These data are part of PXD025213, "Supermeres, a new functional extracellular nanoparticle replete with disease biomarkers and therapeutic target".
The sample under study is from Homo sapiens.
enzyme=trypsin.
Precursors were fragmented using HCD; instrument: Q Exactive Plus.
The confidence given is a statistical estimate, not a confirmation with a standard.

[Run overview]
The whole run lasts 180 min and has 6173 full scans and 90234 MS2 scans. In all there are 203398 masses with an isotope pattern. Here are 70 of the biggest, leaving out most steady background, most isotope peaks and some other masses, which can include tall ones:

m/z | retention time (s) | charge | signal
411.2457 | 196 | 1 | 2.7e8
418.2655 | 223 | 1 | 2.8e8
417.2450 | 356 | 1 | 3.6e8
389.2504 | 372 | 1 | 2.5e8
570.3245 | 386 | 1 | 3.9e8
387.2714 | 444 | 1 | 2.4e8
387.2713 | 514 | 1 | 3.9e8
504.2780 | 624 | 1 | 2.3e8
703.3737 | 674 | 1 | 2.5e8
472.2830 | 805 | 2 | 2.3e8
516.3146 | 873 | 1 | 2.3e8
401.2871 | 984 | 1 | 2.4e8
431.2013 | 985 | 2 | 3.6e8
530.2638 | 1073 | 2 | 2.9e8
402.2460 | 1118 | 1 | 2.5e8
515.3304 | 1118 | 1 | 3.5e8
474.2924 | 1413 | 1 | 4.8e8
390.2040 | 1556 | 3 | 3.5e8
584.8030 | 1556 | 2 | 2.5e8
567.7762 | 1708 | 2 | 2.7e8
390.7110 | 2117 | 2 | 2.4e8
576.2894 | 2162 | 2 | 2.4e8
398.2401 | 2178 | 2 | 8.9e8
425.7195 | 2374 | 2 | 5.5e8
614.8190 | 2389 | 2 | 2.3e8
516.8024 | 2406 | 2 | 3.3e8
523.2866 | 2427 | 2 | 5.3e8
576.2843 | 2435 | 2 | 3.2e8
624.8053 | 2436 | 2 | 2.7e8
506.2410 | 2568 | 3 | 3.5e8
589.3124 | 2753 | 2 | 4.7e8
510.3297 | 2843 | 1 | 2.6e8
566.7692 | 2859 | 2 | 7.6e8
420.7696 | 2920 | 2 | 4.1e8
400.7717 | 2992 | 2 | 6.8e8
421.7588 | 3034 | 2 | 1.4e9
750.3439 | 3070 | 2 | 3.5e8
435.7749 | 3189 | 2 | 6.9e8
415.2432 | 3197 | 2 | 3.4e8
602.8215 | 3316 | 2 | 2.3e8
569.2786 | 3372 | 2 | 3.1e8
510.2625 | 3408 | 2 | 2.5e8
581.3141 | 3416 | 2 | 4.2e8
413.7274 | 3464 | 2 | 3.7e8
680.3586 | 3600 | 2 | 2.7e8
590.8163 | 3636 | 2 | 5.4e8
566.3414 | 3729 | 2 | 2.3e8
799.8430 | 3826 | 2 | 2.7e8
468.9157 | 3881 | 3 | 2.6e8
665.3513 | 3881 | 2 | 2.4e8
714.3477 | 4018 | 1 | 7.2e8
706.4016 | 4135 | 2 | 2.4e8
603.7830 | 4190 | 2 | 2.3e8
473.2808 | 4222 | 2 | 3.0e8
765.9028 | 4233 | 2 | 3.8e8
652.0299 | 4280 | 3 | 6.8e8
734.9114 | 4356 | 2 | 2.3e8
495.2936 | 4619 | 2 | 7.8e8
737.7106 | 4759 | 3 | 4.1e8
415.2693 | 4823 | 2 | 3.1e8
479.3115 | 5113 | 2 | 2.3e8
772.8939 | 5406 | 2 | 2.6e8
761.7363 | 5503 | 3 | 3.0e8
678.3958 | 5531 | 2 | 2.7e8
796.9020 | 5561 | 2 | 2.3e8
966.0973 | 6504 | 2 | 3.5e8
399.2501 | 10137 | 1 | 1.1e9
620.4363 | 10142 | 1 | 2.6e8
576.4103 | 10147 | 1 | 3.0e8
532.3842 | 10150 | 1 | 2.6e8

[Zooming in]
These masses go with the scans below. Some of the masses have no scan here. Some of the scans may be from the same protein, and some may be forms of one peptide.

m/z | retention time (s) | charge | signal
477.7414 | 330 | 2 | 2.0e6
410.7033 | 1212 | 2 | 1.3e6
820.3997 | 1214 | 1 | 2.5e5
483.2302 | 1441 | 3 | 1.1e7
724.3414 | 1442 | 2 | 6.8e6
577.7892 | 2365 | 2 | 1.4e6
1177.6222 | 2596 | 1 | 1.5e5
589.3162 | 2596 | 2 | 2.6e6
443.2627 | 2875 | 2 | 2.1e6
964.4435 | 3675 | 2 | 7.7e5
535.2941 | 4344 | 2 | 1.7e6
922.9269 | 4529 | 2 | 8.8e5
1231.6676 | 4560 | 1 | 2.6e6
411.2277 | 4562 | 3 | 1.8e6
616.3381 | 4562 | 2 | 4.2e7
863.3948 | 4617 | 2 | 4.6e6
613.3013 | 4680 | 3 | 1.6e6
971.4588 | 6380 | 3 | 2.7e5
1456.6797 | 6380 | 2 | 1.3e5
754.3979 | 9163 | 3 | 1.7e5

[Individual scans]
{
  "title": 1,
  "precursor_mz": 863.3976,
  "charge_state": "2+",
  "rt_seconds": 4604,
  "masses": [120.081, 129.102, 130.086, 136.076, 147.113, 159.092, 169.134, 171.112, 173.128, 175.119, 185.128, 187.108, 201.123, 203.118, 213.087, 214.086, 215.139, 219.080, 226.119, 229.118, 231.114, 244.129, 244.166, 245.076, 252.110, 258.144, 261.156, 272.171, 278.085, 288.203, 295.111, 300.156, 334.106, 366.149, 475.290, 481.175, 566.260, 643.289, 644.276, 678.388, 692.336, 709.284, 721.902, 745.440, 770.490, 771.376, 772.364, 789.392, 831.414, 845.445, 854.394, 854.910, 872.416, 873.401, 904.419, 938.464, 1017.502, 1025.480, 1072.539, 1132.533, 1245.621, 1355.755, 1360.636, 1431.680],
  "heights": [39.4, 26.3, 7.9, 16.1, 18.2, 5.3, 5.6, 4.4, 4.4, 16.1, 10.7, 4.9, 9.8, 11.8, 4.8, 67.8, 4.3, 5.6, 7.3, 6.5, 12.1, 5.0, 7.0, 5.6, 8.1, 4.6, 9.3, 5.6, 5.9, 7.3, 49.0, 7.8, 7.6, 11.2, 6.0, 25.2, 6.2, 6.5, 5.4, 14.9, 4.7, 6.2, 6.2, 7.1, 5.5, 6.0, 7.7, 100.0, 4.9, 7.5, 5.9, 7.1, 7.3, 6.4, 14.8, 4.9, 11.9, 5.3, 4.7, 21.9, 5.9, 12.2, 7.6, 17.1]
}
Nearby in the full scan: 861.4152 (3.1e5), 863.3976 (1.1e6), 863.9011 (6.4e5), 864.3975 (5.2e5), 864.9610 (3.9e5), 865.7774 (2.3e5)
Fragment annotation: 147.113 = y1 +K | 261.156 = y2 +N | 475.290 = y4 +TL | 692.336 = y6 +GC[+57.0215] | 789.392 = y7 +P | 904.419 = y8 +D | 1017.502 = y9 +L | 1132.533 = y10 +D | 1245.621 = y11 +I | 1360.636 = y12 +D | 1431.680 = y13 +A | 295.111 = b2 +FM[+15.9949] | 366.149 = b3 +A | 481.175 = b4 +D | 709.284 = b6 +ID | 129.102 = y1-H2O | 130.086 = y1-NH3 | 244.129 = y2-NH3 | 771.376 = y7-H2O | 772.364 = y7-NH3 | 231.114 = b2-CH4SO | 873.401 = b8-CH4SO | 854.394 = prec-H2O 2+ | 201.123 = internal DI-CO | 213.087 = internal DP | 215.139 = internal TL | 219.080 = internal M[+15.9949]A | 229.118 = internal DI | 300.156 = internal ADI | 334.106 = internal M[+15.9949]AD | 643.289 = internal PGC[+57.0215]TLN | 120.081 = Imm-F
Candidates, best first:
1) FM[+15.9949]ADIDLDPGC[+57.0215]TLNK [confident]
Source protein: Threonine--tRNA ligase 1, cytoplasmic (TARS1, P26639)

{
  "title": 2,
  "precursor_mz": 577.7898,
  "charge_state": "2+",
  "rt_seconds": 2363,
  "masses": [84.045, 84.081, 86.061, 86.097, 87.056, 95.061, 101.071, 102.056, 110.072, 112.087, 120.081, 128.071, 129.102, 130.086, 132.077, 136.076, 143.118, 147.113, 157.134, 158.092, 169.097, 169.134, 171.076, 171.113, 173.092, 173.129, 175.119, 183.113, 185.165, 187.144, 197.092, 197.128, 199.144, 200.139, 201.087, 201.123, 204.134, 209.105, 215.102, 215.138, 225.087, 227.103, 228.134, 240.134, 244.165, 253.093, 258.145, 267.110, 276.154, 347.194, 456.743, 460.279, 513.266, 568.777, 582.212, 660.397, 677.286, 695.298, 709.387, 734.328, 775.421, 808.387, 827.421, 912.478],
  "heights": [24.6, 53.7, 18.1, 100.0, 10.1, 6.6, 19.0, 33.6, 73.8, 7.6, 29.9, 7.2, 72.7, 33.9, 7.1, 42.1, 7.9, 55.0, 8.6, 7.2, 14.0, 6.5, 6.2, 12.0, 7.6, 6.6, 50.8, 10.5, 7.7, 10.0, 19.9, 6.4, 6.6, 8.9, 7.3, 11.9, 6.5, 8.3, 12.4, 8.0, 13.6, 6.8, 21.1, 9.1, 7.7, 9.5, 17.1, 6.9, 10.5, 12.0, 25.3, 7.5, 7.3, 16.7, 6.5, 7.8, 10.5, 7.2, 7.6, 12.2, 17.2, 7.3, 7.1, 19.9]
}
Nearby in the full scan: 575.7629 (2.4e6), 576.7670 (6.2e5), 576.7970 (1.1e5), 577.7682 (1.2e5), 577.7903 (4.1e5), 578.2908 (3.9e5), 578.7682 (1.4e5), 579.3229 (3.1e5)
Fragment annotation: 147.113 = y1 +K | 276.154 = y2 +E | 347.194 = y3 +A | 460.279 = y4 +L | 660.397 = y6 +SI | 775.421 = y7 +D | 912.478 = y8 +H | 456.743 = y8 2+ | 582.212 = b5 | 695.298 = b6 +I | 808.387 = b7 +L | 129.102 = y1-H2O | 130.086 = y1-NH3 | 258.145 = y2-H2O | 225.087 = b2-H2O | 677.286 = b6-H2O | 86.061 = a1 | 215.102 = a2 | 568.777 = prec-H2O 2+ | 173.092 = internal AE-CO | 173.129 = internal SI-CO | 183.113 = internal SI-H2O | 201.087 = internal AE | 201.123 = internal SI | 253.093 = internal HD | 267.110 = internal EH | 84.045 = Imm-E-H2O | 84.081 = Imm-K-NH3 | 86.097 = Imm-L/I | 102.056 = Imm-E | 110.072 = Imm-H
Candidates, best first:
1) [+42.0106]-AEHDSILAEK [leaning]
Source protein: Threonine--tRNA ligase 1, cytoplasmic (TARS1, P26639), if the peptide is right

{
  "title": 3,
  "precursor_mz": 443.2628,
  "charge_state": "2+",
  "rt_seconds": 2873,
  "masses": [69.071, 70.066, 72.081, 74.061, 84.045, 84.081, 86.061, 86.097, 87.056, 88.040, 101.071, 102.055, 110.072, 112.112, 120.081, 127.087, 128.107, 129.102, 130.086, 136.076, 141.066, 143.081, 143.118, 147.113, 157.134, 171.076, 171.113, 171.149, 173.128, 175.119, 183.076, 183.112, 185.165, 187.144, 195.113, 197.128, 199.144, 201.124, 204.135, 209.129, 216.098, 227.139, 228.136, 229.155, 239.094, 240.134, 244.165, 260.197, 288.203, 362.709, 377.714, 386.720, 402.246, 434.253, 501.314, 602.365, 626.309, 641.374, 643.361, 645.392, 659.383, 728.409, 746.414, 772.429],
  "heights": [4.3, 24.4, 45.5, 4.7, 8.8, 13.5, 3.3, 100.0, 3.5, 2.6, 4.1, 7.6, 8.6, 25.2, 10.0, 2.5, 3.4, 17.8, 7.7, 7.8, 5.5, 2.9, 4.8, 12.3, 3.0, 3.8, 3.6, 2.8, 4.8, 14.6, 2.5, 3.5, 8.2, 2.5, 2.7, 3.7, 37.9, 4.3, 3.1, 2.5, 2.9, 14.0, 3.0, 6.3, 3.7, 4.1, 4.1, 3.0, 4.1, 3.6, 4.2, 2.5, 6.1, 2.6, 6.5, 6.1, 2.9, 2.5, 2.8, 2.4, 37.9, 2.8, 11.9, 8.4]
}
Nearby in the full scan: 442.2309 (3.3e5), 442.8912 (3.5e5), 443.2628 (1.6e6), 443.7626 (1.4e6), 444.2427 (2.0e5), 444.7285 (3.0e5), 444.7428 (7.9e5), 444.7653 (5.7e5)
Fragment annotation: 175.119 = y1 +R | 288.203 = y2 +I | 402.246 = y3 +N | 501.314 = y4 +V | 602.365 = y5 +T | 659.383 = y6 +G | 746.414 = y7 +S | 227.139 = b2 +[+26.0157]-IS | 641.374 = y6-H2O | 728.409 = y7-H2O | 209.129 = b2-H2O | 112.112 = a1 | 199.144 = a2 | 434.253 = prec-H2O 2+ | 173.128 = internal TV-CO | 183.112 = internal TV-H2O | 201.124 = internal TV | 228.136 = internal NI | 72.081 = Imm-V | 74.061 = Imm-T | 86.097 = Imm-L/I | 87.056 = Imm-N
Candidates, best first:
1) [+26.0157]-ISGTVNIR [leaning]
Source protein: Threonine--tRNA ligase 1, cytoplasmic (TARS1, P26639), if the peptide is right

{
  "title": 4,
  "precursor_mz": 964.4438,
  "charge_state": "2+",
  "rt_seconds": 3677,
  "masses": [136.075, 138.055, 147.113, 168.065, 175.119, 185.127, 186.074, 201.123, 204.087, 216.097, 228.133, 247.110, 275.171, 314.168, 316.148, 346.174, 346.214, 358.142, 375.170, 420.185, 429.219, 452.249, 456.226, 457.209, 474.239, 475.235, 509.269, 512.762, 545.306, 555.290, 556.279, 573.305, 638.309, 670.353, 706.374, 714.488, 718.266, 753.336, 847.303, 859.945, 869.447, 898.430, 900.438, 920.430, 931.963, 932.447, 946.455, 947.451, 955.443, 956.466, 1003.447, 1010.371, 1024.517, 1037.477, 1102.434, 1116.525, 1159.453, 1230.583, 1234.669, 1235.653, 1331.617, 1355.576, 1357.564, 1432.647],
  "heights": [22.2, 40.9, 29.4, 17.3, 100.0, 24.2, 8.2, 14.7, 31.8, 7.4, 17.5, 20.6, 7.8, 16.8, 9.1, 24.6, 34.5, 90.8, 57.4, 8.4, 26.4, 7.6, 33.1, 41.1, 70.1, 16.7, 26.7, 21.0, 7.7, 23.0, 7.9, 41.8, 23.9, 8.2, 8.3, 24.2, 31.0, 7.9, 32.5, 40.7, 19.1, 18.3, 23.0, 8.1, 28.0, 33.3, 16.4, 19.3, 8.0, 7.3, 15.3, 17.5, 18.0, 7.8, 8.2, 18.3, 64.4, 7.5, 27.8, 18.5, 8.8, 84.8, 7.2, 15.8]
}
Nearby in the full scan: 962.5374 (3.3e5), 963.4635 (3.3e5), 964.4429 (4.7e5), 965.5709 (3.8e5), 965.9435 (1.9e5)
Fragment annotation: 147.113 = y1 +K | 275.171 = y2 +Q | 346.214 = y3 +A | 509.269 = y4 +Y | 638.309 = y5 +E | 753.336 = y6 +D | 1102.434 = y9 +PTC[+47.9847] | 1159.453 = y10 +G | 1355.576 = y12 +PV | 228.133 = b2 +QV | 375.170 = b3 +M[+15.9949] | 474.239 = b4 +V | 573.305 = b5 +V | 670.353 = b6 +P | 358.142 = b3-NH3 | 456.226 = b4-H2O | 457.209 = b4-NH3 | 555.290 = b5-H2O | 556.279 = b5-NH3 | 545.306 = a5 | 932.447 = prec-CH4SO 2+ | 955.443 = prec-H2O 2+ | 247.110 = internal VM[+15.9949] | 452.249 = internal PVGPT | 136.075 = Imm-Y
Candidates, best first:
1) QVM[+15.9949]VVPVGPTC[+47.9847]DEYAQK [fairly confident]
Source protein: Threonine--tRNA ligase 1, cytoplasmic (TARS1, P26639)

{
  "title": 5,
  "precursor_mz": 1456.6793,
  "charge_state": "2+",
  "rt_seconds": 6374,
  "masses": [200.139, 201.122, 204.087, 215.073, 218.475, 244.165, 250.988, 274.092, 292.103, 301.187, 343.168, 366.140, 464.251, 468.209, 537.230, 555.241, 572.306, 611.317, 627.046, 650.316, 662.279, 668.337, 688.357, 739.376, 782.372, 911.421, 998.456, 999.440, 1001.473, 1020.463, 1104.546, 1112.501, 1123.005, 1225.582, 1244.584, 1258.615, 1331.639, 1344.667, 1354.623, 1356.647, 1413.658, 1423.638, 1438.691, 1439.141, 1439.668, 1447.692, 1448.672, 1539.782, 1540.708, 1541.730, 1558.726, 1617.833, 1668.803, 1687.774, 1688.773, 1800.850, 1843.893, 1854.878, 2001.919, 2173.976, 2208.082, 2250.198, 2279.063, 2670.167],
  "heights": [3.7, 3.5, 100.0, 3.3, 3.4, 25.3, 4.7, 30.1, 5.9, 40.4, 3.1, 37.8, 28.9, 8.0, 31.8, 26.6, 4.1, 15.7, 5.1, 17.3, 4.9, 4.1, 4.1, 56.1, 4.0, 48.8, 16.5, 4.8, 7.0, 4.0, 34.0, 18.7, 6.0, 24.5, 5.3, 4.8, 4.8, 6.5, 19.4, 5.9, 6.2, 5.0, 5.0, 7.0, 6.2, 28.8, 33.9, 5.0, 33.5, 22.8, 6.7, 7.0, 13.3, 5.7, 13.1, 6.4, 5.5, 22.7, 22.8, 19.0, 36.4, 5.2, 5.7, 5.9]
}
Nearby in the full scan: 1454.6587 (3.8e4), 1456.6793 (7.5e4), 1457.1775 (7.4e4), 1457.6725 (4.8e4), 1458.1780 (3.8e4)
Fragment annotation: 244.165 = y2 +PK | 301.187 = y3 +G | 464.251 = y4 +Y | 611.317 = y5 +F | 739.376 = y7 +GA | 998.456 = y10 +SGD | 1112.501 = y11 +N | 1225.582 = y12 +L | 1354.623 = y13 +E | 1540.708 = y14 +W | 1668.803 = y15 +K | 1854.878 = y17 +GE | 1123.005 = y20 2+ +NEF | 468.209 = b4 | 555.241 = b5 +S | 668.337 = b6 +L | 782.372 = b7 +N | 911.421 = b8 +E | 1558.726 = b13 | 1687.774 = b14 +E | 1800.850 = b15 +L | 2001.919 = b17 +NS | 1001.473 = b17 2+ | 2173.976 = b19 +GD | 2670.167 = y24-H2O | 537.230 = b5-H2O | 650.316 = b6-H2O | 1447.692 = prec-H2O 2+ | 201.122 = internal SL
Candidates, best first:
1) [-17.0265]-QLENSLNEFGEKWELNSGDGAFYGPK [confident]
Source protein: Threonine--tRNA ligase 1, cytoplasmic (TARS1, P26639)

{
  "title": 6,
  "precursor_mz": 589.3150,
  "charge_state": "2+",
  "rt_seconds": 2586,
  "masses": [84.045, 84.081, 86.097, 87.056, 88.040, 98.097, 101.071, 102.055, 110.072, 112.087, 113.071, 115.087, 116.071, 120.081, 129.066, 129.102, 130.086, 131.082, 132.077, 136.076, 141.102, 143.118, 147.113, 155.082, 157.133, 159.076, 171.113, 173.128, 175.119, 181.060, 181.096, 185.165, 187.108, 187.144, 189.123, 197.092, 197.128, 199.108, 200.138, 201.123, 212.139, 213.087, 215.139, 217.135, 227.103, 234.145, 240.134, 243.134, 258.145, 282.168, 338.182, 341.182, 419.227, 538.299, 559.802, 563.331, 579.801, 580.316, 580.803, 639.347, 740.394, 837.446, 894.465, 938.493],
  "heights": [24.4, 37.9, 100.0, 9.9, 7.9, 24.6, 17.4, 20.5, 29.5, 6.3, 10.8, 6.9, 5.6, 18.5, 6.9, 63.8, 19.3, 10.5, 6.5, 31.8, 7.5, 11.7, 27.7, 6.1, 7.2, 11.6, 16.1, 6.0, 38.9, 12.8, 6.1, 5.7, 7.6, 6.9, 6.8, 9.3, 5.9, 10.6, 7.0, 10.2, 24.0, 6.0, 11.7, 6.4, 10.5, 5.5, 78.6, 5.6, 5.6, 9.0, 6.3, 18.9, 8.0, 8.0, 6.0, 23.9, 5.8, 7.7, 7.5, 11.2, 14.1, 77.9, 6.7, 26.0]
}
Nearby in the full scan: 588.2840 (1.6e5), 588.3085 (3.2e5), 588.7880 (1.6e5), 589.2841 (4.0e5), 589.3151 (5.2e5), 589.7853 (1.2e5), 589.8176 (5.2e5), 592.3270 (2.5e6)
Fragment annotation: 175.119 = y1 +R | 338.182 = y2 +Y | 538.299 = y4 +TV | 639.347 = y5 +T | 740.394 = y6 +T | 837.446 = y7 +P | 419.227 = y7 2+ | 938.493 = y8 +T | 240.134 = b2 +[+26.0157]-VN | 341.182 = b3 +T | 98.097 = a1 | 212.139 = a2 | 580.803 = prec-NH3 2+ | 87.056 = Imm-N | 112.087 = Imm-R-NH3 | 136.076 = Imm-Y
Candidates, best first:
1) [+26.0157]-VNTPTTTVYR [fairly confident]
Source protein: Threonine--tRNA ligase 1, cytoplasmic (TARS1, P26639)

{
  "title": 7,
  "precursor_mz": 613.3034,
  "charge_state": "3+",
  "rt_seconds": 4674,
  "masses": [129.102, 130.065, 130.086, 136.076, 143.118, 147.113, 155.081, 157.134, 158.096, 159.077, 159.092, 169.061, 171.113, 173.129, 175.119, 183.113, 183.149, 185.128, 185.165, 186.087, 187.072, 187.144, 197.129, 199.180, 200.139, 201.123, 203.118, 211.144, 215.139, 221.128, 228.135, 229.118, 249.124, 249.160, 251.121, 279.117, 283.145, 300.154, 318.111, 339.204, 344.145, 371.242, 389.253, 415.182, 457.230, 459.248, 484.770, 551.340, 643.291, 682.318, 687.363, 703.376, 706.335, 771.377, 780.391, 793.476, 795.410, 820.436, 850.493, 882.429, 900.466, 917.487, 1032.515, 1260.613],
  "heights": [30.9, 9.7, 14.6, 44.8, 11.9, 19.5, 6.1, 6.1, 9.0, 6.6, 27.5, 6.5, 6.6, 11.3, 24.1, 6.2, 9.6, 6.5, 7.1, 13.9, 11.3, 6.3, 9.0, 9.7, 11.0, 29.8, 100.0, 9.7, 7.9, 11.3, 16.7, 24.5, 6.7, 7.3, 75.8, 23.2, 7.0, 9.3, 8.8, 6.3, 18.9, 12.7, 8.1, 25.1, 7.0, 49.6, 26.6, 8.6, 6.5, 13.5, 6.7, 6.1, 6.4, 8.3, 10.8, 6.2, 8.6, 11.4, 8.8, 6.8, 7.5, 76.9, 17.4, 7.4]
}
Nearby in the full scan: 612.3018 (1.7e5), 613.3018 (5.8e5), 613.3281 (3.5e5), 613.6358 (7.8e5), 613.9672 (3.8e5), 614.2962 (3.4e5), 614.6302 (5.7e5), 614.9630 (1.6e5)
Fragment annotation: 147.113 = y1 +K | 389.253 = y3 +NK | 820.436 = y7 | 917.487 = y8 +P | 459.248 = y8 2+ | 1032.515 = y9 +D | 687.363 = y12 2+ +IDL | 780.391 = y14 2+ +AD | 279.117 = b2 +FM | 129.102 = y1-H2O | 130.086 = y1-NH3 | 371.242 = y3-H2O | 900.466 = y8-NH3 | 251.121 = a2 | 300.154 = internal ADI | 318.111 = internal MAD | 344.145 = internal DID | 415.182 = internal ADID | 457.230 = internal DIDL | 643.291 = internal PGC[+57.0215]TLN
Candidates, best first:
1) FMADIDLDPGC[+57.0215]TLNKK [confident]
Source protein: Threonine--tRNA ligase 1, cytoplasmic (TARS1, P26639)

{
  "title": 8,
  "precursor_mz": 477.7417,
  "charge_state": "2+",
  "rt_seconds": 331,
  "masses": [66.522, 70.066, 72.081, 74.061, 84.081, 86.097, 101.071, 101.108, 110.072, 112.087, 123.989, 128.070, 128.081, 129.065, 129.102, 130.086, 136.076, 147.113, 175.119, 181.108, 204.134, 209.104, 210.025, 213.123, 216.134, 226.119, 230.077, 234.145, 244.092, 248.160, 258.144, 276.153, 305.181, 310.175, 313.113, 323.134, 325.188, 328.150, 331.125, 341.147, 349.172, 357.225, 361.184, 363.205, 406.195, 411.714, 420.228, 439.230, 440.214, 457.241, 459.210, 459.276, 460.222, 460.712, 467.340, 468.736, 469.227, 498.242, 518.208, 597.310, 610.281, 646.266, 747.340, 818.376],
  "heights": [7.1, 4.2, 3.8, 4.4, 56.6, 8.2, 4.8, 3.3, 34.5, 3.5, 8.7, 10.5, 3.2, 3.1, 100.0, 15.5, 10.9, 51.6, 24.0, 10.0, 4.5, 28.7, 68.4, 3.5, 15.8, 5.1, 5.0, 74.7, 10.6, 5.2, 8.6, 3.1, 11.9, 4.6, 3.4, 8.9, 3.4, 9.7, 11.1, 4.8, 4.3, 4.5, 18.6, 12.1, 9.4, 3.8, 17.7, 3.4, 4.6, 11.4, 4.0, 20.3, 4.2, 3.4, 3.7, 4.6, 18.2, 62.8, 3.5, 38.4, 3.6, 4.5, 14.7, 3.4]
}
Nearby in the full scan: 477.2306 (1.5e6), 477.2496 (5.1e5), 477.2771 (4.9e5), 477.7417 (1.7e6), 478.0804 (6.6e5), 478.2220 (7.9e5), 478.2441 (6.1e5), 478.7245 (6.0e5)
Fragment annotation: 175.119 = y1 +R | 361.184 = y3 +GE | 498.242 = y4 +H | 597.310 = y5 +V | 363.205 = y6 2+ +K | 420.228 = y7 2+ +N | 230.077 = b2 +DN | 457.241 = b4 +KV | 411.714 = y7-NH3 2+ | 341.147 = b3-NH3 | 439.230 = b4-H2O | 440.214 = b4-NH3 | 468.736 = prec-H2O 2+ | 469.227 = prec-NH3 2+ | 72.081 = Imm-V | 84.081 = Imm-K-NH3 | 101.108 = Imm-K | 110.072 = Imm-H | 112.087 = Imm-R-NH3
Candidates, best first:
1) DNKVHGER [confident]
Source protein: Threonine--tRNA ligase 1, cytoplasmic (TARS1, P26639)

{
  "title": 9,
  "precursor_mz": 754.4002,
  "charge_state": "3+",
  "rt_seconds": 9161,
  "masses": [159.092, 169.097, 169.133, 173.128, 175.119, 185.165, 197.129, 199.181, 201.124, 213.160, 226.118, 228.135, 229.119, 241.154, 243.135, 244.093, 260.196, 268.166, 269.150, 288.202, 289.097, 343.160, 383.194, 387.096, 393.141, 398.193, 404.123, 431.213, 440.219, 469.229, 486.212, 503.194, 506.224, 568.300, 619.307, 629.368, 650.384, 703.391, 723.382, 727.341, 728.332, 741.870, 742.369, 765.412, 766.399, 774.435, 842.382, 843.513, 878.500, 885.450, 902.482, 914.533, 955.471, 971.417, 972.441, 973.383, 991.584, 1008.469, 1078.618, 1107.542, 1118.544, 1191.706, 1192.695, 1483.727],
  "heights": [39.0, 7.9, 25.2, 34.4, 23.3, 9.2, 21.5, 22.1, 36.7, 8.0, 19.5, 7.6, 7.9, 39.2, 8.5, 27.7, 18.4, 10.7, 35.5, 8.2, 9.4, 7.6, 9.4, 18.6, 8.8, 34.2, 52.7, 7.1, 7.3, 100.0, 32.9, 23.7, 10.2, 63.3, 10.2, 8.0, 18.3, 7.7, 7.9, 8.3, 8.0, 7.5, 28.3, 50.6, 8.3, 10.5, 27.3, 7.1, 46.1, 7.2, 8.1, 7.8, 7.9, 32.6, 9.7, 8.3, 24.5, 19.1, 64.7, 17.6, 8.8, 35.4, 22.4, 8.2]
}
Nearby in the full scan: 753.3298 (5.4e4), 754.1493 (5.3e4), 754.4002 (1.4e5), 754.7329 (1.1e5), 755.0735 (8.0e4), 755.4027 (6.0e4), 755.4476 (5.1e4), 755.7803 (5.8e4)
Fragment annotation: 260.196 = y2 +IK | 650.384 = y5 +NYL | 765.412 = y6 +D | 878.500 = y7 +L | 991.584 = y8 +L | 1078.618 = y9 +S | 1191.706 = y10 +L | 269.150 = b2 +[+26.0157]-EL | 398.193 = b3 +E | 469.229 = b4 +A | 568.300 = b5 +V | 728.332 = b6 +C[+57.0215] | 971.417 = b8 +QD | 241.154 = a2 | 173.128 = internal LS-CO | 185.165 = internal VL-CO | 201.124 = internal LS | 213.160 = internal VL | 229.119 = internal LD | 243.135 = internal LE | 244.093 = internal QD | 289.097 = internal C[+57.0215]Q | 343.160 = internal QDV | 393.141 = internal DNY | 404.123 = internal C[+57.0215]QD | 503.194 = internal VC[+57.0215]QD | 506.224 = internal LDNY
Candidates, best first:
1) [+26.0157]-ELEAVC[+57.0215]QDVLSLLDNYLIK [fairly confident]
Source protein: 14-3-3 protein gamma (YWHAG, P61981)

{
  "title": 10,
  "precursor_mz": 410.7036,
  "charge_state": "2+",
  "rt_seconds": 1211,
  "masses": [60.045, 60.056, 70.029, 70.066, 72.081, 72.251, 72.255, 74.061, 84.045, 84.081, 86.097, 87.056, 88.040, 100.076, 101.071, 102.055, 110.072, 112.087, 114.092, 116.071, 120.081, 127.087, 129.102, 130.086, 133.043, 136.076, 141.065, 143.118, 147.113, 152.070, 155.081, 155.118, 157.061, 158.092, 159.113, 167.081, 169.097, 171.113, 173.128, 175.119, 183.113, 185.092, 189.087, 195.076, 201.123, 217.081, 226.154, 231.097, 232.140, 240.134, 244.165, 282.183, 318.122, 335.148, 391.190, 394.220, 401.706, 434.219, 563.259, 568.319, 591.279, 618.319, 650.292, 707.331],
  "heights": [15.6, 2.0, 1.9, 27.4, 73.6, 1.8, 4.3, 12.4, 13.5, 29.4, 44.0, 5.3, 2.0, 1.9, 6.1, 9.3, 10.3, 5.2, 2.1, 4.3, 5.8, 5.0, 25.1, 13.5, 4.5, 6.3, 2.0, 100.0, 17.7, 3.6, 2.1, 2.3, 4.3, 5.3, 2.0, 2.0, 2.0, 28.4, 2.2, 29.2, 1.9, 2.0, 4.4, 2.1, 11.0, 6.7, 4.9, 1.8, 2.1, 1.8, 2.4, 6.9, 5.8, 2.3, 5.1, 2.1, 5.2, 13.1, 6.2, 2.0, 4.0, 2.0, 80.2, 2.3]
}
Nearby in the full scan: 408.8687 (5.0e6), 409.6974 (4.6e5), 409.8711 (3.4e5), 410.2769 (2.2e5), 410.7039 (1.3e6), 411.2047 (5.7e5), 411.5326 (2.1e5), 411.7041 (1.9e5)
Fragment annotation: 175.119 = y1 +R | 335.148 = y2 +C[+57.0215] | 434.219 = y3 +V | 563.259 = y4 +E | 650.292 = y5 +S | 171.113 = b2 +AV | 158.092 = y1-NH3 | 318.122 = y2-NH3 | 240.134 = b3-H2O | 143.118 = a2 | 189.087 = internal SE-CO | 217.081 = internal SE | 60.045 = Imm-S | 72.081 = Imm-V | 84.045 = Imm-E-H2O | 102.055 = Imm-E | 112.087 = Imm-R-NH3 | 133.043 = Imm-C(cam)
Candidates, best first:
1) AVSEVC[+57.0215]R [confident]
Source protein: RNA-binding protein RO60 (RO60, P10155)

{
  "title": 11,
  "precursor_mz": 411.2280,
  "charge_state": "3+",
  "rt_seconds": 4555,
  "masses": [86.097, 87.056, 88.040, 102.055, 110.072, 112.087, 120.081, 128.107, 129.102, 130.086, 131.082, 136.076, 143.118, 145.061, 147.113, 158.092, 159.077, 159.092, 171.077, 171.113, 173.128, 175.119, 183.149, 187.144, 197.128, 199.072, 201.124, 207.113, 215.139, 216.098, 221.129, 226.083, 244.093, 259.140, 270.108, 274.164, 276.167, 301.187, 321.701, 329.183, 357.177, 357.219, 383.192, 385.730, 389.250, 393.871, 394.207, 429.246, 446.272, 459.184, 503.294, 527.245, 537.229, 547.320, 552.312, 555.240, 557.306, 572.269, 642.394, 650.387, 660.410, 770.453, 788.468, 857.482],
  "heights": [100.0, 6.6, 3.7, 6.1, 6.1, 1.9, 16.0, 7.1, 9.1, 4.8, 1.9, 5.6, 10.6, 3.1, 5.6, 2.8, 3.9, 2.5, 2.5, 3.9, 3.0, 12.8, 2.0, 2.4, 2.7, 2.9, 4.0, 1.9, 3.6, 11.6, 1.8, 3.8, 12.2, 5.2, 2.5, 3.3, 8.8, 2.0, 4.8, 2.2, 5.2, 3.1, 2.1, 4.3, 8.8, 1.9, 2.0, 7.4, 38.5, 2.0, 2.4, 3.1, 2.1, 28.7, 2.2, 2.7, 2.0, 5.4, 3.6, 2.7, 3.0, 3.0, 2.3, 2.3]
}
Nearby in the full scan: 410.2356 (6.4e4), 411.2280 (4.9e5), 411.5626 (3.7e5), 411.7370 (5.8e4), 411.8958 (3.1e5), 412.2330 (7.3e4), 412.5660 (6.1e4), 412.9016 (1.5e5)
Fragment annotation: 175.119 = y1 +R | 276.167 = y2 +T | 389.250 = y3 +L | 446.272 = y4 +G | 547.320 = y5 +T | 274.164 = y5 2+ | 660.410 = y6 +L | 788.468 = y8 +GA | 244.093 = b2 +NE | 357.177 = b3 +L | 572.269 = b6 +SGA | 158.092 = y1-NH3 | 259.140 = y2-NH3 | 429.246 = y4-NH3 | 642.394 = y6-H2O | 321.701 = y6-H2O 2+ | 357.219 = y7-H2O 2+ | 770.453 = y8-H2O | 385.730 = y8-H2O 2+ | 857.482 = y9-H2O | 226.083 = b2-H2O | 555.240 = b6-NH3 | 87.056 = a1 | 216.098 = a2 | 329.183 = a3 | 131.082 = internal TG-CO | 143.118 = internal GL-CO | 145.061 = internal SG | 159.077 = internal TG | 171.113 = internal GL | 173.128 = internal LS-CO | 187.144 = internal LT-CO | 197.128 = internal LT-H2O | 201.124 = internal LS | 215.139 = internal LT | 86.097 = Imm-L/I | 102.055 = Imm-E | 112.087 = Imm-R-NH3
Candidates, best first:
1) NELSGALTGLTR [confident]
Source protein: Threonine--tRNA ligase 1, cytoplasmic (TARS1, P26639)

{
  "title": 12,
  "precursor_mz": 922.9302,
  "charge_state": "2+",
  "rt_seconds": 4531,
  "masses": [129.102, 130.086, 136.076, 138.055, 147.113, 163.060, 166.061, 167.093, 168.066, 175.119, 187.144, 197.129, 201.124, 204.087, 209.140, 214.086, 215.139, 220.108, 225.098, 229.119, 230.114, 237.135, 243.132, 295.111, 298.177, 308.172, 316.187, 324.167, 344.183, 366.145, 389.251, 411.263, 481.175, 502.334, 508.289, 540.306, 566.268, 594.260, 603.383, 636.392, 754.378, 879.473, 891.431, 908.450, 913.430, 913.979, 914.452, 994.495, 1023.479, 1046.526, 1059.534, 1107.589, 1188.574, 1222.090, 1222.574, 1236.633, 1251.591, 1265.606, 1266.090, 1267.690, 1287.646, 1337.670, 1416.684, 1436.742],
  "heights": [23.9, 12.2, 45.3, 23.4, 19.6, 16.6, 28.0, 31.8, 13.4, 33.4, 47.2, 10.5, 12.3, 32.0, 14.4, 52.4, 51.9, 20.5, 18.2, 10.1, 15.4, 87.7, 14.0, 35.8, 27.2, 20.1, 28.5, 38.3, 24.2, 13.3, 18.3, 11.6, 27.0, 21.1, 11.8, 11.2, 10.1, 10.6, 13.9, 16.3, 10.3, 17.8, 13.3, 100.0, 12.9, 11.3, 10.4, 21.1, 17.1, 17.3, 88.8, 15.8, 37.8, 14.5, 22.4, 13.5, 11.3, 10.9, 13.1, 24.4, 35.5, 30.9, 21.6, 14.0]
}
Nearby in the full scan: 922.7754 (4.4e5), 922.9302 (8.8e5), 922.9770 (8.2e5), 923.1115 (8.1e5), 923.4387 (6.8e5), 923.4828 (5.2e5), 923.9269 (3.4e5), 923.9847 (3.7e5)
Against scan 1, this peptide measures about 119.07 Da heavier. Recurring here: scan 1's b2, b3, b4 and y1. Moved by the same mass: that scan's y7 to 908.450 (y8 here), y8 to 1023.479 (y9 here), y10 to 1251.591 (y11 here).
Fragment annotation: 147.113 = y1 +K | 389.251 = y3 +NK | 502.334 = y4 +L | 603.383 = y5 +T | 754.378 = y6 +C[+47.9847] | 908.450 = y8 +PG | 1023.479 = y9 +D | 1251.591 = y11 +DL | 295.111 = b2 +FM[+15.9949] | 366.145 = b3 +A | 481.175 = b4 +D | 594.260 = b5 +I | 129.102 = y1-H2O | 130.086 = y1-NH3 | 891.431 = y8-NH3 | 566.268 = a5
Candidates, best first:
1) FM[+15.9949]ADIDLDPGC[+47.9847]TLNKK [fairly confident]
Source protein: Threonine--tRNA ligase 1, cytoplasmic (TARS1, P26639)

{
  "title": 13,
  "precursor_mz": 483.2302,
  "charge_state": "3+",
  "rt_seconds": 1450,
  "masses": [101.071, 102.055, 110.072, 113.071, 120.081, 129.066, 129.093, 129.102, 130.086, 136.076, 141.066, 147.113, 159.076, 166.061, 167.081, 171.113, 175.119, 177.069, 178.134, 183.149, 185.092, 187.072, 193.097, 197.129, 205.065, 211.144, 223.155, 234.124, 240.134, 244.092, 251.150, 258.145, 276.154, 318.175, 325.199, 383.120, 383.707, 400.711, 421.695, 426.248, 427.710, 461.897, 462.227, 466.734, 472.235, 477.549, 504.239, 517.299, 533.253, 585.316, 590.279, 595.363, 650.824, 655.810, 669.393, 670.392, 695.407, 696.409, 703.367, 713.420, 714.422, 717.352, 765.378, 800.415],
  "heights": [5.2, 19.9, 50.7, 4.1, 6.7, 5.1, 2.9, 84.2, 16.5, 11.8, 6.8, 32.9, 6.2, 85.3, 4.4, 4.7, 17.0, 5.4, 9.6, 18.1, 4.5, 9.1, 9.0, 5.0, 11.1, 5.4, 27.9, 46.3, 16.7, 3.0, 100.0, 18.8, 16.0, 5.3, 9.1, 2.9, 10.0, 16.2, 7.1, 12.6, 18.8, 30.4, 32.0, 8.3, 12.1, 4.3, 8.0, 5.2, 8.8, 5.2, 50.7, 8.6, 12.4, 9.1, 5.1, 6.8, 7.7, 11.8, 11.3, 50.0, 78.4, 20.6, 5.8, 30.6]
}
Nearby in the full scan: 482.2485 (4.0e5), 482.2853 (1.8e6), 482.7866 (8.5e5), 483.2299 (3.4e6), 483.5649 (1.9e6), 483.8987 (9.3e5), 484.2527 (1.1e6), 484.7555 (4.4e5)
Fragment annotation: 147.113 = y1 +K | 276.154 = y2 +E | 533.253 = y5 +AGE | 590.279 = y6 +G | 703.367 = y7 +I | 800.415 = y8 +P | 400.711 = y8 2+ | 650.824 = y13 2+ | 205.065 = b2 +M[+15.9949]G | 129.102 = y1-H2O | 130.086 = y1-NH3 | 258.145 = y2-H2O | 141.066 = b2-CH4SO | 177.069 = a2 | 461.897 = prec-CH4SO 3+ | 477.549 = prec-NH3 3+ | 244.092 = internal GGE | 102.055 = Imm-E | 462.227 = prec-CH4SO 3+ iso1
Candidates, best first:
1) M[+15.9949]GGEEKPIGAGEEK [confident]
Source protein: Threonine--tRNA ligase 1, cytoplasmic (TARS1, P26639)
Likely also present: RPAM[+15.9949]LDNEADGNK/3 at m/z 482.89, with 318.175 = y3 | 325.199 = b3 | 472.235 = b4 | 504.239 = y5 | 585.316 = b5

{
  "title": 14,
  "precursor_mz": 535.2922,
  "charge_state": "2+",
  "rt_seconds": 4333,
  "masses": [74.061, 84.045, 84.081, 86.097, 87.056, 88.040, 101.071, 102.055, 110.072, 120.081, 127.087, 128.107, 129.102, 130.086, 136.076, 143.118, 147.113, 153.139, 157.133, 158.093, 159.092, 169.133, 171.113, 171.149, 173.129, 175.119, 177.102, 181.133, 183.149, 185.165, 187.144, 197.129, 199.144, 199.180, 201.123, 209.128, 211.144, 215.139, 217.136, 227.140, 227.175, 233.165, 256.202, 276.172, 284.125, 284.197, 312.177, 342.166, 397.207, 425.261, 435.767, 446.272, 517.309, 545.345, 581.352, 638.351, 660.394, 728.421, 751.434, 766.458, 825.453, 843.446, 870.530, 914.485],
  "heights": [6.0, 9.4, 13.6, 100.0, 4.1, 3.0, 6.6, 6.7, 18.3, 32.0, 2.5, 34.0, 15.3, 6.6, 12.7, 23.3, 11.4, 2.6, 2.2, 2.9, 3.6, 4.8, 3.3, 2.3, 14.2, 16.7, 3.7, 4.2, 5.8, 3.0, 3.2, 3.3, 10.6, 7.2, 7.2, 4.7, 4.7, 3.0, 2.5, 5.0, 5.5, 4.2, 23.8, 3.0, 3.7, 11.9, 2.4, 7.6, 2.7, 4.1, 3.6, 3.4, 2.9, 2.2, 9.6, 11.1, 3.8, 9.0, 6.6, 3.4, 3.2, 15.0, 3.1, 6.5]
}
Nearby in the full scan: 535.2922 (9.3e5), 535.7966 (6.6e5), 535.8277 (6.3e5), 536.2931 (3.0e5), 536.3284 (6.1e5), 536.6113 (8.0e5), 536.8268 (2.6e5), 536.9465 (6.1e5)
Fragment annotation: 175.119 = y1 +R | 312.177 = y2 +H | 425.261 = y3 +L | 581.352 = y5 +GV | 728.421 = y6 +F | 843.446 = y7 +D | 914.485 = y8 +A | 227.140 = b2 +[+42.0106]-LA | 342.166 = b3 +D | 158.093 = y1-NH3 | 209.128 = b2-H2O | 128.107 = a1 | 199.144 = a2 | 86.097 = Imm-L/I | 88.040 = Imm-D | 110.072 = Imm-H | 120.081 = Imm-F
Candidates, best first:
1) [+42.0106]-LADFGVLHR [fairly confident]
Source protein: Threonine--tRNA ligase 1, cytoplasmic (TARS1, P26639)

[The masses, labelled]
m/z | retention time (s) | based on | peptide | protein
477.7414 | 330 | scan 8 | DNKVHGER | TARS1
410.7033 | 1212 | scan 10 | AVSEVC[+57.0215]R | RO60
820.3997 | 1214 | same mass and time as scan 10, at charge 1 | AVSEVC[+57.0215]R | RO60
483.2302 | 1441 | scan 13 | M[+15.9949]GGEEKPIGAGEEK | TARS1
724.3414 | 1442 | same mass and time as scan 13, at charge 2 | M[+15.9949]GGEEKPIGAGEEK | TARS1
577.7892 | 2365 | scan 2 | [+42.0106]-AEHDSILAEK (uncertain) | TARS1, if the peptide is right
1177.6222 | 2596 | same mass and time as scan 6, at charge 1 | [+26.0157]-VNTPTTTVYR | TARS1
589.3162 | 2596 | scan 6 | [+26.0157]-VNTPTTTVYR | TARS1
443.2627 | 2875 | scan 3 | [+26.0157]-ISGTVNIR (uncertain) | TARS1, if the peptide is right
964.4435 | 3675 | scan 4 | QVM[+15.9949]VVPVGPTC[+47.9847]DEYAQK | TARS1
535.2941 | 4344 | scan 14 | [+42.0106]-LADFGVLHR | TARS1
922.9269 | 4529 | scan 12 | FM[+15.9949]ADIDLDPGC[+47.9847]TLNKK | TARS1
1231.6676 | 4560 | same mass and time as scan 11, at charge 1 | NELSGALTGLTR | TARS1
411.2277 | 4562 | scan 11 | NELSGALTGLTR | TARS1
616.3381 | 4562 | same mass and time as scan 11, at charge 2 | NELSGALTGLTR | TARS1
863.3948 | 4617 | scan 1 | FM[+15.9949]ADIDLDPGC[+57.0215]TLNK | TARS1
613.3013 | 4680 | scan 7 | FMADIDLDPGC[+57.0215]TLNKK | TARS1
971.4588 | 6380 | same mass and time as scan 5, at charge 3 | [-17.0265]-QLENSLNEFGEKWELNSGDGAFYGPK | TARS1
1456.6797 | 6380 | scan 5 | [-17.0265]-QLENSLNEFGEKWELNSGDGAFYGPK | TARS1
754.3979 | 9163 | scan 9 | [+26.0157]-ELEAVC[+57.0215]QDVLSLLDNYLIK | YWHAG

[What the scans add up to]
- Scans 1, 4, 5, 6, 7, 8, 11, 12, 13 and 14: 9 peptides of Threonine--tRNA ligase 1, cytoplasmic (TARS1, P26639). These scans cover residues 13-26, 244-253, 434-454, 518-543, 620-636, 646-661 and 692-699 of its 723 residues. Scans 2 and 3 may belong here too.